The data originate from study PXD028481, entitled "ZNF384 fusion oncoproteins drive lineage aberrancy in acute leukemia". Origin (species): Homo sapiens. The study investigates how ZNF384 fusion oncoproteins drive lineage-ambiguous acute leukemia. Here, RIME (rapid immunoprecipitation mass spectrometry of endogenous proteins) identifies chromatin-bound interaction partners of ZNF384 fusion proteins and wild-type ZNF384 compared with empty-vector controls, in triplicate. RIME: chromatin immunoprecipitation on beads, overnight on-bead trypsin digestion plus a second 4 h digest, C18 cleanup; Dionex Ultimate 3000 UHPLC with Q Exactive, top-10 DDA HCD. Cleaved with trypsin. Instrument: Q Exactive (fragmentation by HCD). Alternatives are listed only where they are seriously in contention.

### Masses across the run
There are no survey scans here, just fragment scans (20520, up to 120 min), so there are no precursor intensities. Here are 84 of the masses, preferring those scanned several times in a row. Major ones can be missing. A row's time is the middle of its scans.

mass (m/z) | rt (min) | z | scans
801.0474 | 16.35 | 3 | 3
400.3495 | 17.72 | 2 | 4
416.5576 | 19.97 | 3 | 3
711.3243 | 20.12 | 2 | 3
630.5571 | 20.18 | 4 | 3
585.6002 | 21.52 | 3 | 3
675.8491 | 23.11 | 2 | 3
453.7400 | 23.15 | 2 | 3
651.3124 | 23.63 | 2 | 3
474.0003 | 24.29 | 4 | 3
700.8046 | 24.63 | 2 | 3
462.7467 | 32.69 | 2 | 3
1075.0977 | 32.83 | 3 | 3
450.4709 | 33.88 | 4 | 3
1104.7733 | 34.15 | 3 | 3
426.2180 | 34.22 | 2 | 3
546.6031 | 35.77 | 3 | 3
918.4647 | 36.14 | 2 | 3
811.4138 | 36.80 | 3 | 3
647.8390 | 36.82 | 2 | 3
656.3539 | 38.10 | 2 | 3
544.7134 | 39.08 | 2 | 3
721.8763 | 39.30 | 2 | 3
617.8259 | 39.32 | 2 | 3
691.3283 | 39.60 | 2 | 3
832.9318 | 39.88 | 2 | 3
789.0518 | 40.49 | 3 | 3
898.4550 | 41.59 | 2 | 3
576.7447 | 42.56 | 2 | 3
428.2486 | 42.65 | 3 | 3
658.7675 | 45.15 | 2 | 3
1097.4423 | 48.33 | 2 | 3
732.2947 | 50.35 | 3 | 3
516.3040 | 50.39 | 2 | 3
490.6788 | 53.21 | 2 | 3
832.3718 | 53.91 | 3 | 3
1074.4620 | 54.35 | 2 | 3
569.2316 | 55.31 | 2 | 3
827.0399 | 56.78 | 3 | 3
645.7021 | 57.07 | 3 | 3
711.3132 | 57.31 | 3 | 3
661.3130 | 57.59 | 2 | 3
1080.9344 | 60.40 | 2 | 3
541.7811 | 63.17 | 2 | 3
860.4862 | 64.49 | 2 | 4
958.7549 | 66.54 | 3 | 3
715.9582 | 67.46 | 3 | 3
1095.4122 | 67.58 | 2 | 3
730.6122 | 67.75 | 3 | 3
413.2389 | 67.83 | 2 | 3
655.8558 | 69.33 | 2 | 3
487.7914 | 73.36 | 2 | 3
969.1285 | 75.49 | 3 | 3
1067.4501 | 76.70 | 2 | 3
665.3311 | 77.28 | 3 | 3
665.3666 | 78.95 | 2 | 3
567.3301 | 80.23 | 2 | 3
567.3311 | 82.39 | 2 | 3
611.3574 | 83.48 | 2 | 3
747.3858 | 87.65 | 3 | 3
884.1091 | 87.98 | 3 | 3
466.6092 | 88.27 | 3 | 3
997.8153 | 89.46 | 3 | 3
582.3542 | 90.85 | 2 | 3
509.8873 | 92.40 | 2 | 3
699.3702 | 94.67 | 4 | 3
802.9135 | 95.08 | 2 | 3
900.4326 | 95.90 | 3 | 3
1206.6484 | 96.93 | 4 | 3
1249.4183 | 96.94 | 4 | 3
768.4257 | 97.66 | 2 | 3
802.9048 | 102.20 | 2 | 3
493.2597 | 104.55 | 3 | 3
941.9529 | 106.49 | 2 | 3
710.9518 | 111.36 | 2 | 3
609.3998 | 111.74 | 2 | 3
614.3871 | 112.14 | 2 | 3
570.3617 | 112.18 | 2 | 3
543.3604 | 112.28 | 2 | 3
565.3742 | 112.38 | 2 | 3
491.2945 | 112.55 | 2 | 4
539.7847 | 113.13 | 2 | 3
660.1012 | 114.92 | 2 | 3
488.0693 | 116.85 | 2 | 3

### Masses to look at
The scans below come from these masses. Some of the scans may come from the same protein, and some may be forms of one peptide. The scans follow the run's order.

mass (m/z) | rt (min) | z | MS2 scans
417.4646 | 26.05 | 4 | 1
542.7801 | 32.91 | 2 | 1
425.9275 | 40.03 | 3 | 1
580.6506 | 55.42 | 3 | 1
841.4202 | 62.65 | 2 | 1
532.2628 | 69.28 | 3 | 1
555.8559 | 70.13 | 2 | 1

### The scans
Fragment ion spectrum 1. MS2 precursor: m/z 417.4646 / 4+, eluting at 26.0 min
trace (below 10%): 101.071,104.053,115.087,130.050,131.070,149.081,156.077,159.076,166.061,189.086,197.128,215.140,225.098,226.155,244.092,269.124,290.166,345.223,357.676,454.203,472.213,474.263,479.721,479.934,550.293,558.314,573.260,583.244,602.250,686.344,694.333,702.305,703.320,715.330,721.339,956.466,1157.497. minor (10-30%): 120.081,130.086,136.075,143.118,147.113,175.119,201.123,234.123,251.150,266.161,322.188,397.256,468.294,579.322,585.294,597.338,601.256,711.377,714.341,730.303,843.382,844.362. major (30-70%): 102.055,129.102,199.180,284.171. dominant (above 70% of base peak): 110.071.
Interpretation: ILEREGEENEALHK 0.90
Assigned peaks: y1 +K = 147.113; y2 +H = 284.171; y3 +L = 397.256; y4 +A = 468.294; y5 +E = 597.338; y6 +N = 711.377; b8 = 956.466; y1-H2O = 129.102; y1-NH3 = 130.086; y2-H2O = 266.161; y5-H2O = 579.322; y5-H2O++ = 290.166; a2 = 199.180; int(ALH) = 322.188; int(EREG) = 472.213; imm. E = 102.055; imm. H = 110.071

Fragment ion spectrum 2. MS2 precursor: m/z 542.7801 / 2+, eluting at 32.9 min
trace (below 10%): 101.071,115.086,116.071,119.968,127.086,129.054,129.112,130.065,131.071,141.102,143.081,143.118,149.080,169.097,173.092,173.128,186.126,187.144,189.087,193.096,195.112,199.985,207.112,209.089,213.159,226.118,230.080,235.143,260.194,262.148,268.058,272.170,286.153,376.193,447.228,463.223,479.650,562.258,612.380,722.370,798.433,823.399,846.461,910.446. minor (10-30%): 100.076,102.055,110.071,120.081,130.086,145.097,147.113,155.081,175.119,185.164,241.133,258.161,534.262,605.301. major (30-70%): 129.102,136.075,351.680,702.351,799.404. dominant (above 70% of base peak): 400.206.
Interpretation: WVPPAASGGSR 0.99
Assigned peaks: y1 +R = 175.119; y2 +S = 262.148; y4 +GG = 376.193; y5 +S = 463.223; y6 +A = 534.262; y7 +A = 605.301; y8 +P = 702.351; y8++ = 351.680; y9 +P = 799.404; y9++ = 400.206; b2 +WV = 286.153; b9 = 823.399; b10 +S = 910.446; a2 = 258.161; imm. R = 129.112

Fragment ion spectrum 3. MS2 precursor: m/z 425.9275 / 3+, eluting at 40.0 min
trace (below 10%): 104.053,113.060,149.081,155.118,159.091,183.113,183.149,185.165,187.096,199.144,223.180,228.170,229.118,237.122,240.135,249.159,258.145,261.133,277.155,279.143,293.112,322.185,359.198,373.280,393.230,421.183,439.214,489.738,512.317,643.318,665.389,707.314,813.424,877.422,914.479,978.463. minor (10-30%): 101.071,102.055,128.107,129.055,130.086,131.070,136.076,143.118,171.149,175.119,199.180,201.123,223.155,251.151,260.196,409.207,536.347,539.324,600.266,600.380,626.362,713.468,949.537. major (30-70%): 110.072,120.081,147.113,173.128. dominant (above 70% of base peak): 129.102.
Interpretation: VVKGQVEYLLK 0.99
Assigned peaks: y1 +K = 147.113; y2 +L = 260.196; y3 +L = 373.280; y4 +Y = 536.347; y5 +E = 665.389; y8 +GQV = 949.537; y9++ +K = 539.324; b2 +VV = 199.144; b5 +KGQ = 512.317; y1-H2O = 129.102; y1-NH3 = 130.086; b3-H2O++ = 155.118; a2 = 171.149; imm. Q = 101.071; imm. E = 102.055; imm. Y = 136.076

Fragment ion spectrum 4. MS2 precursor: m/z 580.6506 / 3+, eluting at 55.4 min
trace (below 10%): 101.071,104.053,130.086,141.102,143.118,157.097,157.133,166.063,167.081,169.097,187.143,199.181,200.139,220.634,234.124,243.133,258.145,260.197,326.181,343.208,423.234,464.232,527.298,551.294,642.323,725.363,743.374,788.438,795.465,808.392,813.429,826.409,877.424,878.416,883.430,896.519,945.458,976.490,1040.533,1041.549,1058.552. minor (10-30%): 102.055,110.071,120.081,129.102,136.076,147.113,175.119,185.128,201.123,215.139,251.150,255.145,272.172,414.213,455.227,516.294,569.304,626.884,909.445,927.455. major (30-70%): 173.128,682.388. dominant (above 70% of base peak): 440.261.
Interpretation: IHYLDTTTLIEPAPR 0.99
Assigned peaks: y1 +R = 175.119; y2 +P = 272.172; y3 +A = 343.208; y4 +P = 440.261; y4++ = 220.634; y5 +E = 569.304; y6 +I = 682.388; y7 +L = 795.465; y8 +T = 896.519; b2 +IH = 251.150; b3 +Y = 414.213; b4 +L = 527.298; b5 +D = 642.323; b6 +T = 743.374; b8 +TT = 945.458; b9 +L = 1058.552; y2-NH3 = 255.145; y3-NH3 = 326.181; y4-NH3 = 423.234; y5-H2O = 551.294; b6-H2O = 725.363; b7-H2O = 826.409; b8-H2O = 927.455; b8-H2O++ = 464.232; b9-H2O = 1040.533; int(PA-CO) = 141.102; int(PA) = 169.097; int(TL-CO) = 187.143; int(TL) = 215.139; int(IE) = 243.133; imm. E = 102.055; imm. H = 110.071; imm. Y = 136.076

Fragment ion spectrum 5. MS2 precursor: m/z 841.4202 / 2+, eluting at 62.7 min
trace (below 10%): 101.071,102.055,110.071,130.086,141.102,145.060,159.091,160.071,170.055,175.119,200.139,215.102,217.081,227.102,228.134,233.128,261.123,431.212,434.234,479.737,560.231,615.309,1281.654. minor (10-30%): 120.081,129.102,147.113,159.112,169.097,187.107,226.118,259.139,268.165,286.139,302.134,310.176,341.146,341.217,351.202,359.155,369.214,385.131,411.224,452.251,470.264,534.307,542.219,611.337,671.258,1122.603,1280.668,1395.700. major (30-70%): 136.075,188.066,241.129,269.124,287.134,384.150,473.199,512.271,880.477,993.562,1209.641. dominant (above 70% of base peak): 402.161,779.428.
Interpretation: KDDGGSEITNYILEK 0.99
Assigned peaks: y1 +K = 147.113; y6 = 779.428; y7 +T = 880.477; y8 +I = 993.562; y9 +E = 1122.603; y10 +S = 1209.641; b3 +KDD = 359.155; b5 +GG = 473.199; b6 +S = 560.231; y1-H2O = 129.102; y1-NH3 = 130.086; b2-H2O = 226.118; b2-NH3 = 227.102; b3-H2O = 341.146; b6-H2O = 542.219; b7-H2O = 671.258; int(SEIT) = 431.212; imm. E = 102.055; imm. Y = 136.075

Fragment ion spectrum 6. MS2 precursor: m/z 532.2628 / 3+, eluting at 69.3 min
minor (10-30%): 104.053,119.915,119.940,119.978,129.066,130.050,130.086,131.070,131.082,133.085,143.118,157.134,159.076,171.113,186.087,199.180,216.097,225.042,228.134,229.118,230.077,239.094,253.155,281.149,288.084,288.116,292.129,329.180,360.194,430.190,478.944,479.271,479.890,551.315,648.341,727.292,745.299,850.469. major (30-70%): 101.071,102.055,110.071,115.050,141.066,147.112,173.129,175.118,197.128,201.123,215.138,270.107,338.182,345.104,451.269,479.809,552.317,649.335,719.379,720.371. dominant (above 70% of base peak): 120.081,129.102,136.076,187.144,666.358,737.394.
Interpretation: GGDDLGTEIANTLYR 0.99
Assigned peaks: y1 +R = 175.118; y2 +Y = 338.182; y3 +L = 451.269; y4 +T = 552.317; y5 +N = 666.358; y6 +A = 737.394; y7 +I = 850.469; b2 +GG = 115.050; b3 +D = 230.077; b4 +D = 345.104; b8 = 745.299; y5-H2O = 648.341; y5-NH3 = 649.335; y6-H2O = 719.379; y6-NH3 = 720.371; y6-H2O++ = 360.194; b8-H2O = 727.292; int(GTE-H2O) = 270.107; int(GDD) = 288.084; int(GTE) = 288.116; int(NTL) = 329.180; imm. E = 102.055; imm. Y = 136.076

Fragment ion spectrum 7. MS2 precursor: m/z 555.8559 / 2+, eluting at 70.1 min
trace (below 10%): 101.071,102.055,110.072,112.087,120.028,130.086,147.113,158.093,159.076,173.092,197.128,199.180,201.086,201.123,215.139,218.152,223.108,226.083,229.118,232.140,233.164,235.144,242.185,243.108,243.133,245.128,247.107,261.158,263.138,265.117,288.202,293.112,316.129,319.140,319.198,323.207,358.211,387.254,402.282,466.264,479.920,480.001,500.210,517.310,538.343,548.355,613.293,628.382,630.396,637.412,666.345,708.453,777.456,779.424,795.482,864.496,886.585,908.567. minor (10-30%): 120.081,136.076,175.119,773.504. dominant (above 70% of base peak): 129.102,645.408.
Interpretation: (pyro)-QIIKPFILR 0.99
Assigned peaks: y1 +R = 175.119; y2 +L = 288.202; y4 +FI = 548.355; y5 +P = 645.408; y5++ = 323.207; y6 +K = 773.504; y6++ = 387.254; y7 +I = 886.585; y1-NH3 = 158.093; y5-NH3 = 628.382; a2 = 197.128; int(PFI) = 358.211; imm. Q = 101.071; imm. R-NH3 = 112.087; imm. F = 120.081
Probable co-eluting peptide: GGSYVYELSAVLIHR (3+), giving y4 = 538.343; y5 = 637.412; y6 = 708.453; y7 = 795.482; y8 = 908.567

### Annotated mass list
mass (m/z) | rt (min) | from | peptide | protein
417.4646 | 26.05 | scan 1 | ILEREGEENEALHK | USP48
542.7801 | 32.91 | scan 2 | WVPPAASGGSR | RAD51AP1
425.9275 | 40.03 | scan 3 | VVKGQVEYLLK | CBX5
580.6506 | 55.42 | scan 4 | IHYLDTTTLIEPAPR | CRKL
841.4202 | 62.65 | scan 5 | KDDGGSEITNYILEK | TTN
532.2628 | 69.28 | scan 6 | GGDDLGTEIANTLYR | EXOSC7
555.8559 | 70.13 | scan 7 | (pyro)-QIIKPFILR | SMARCAD1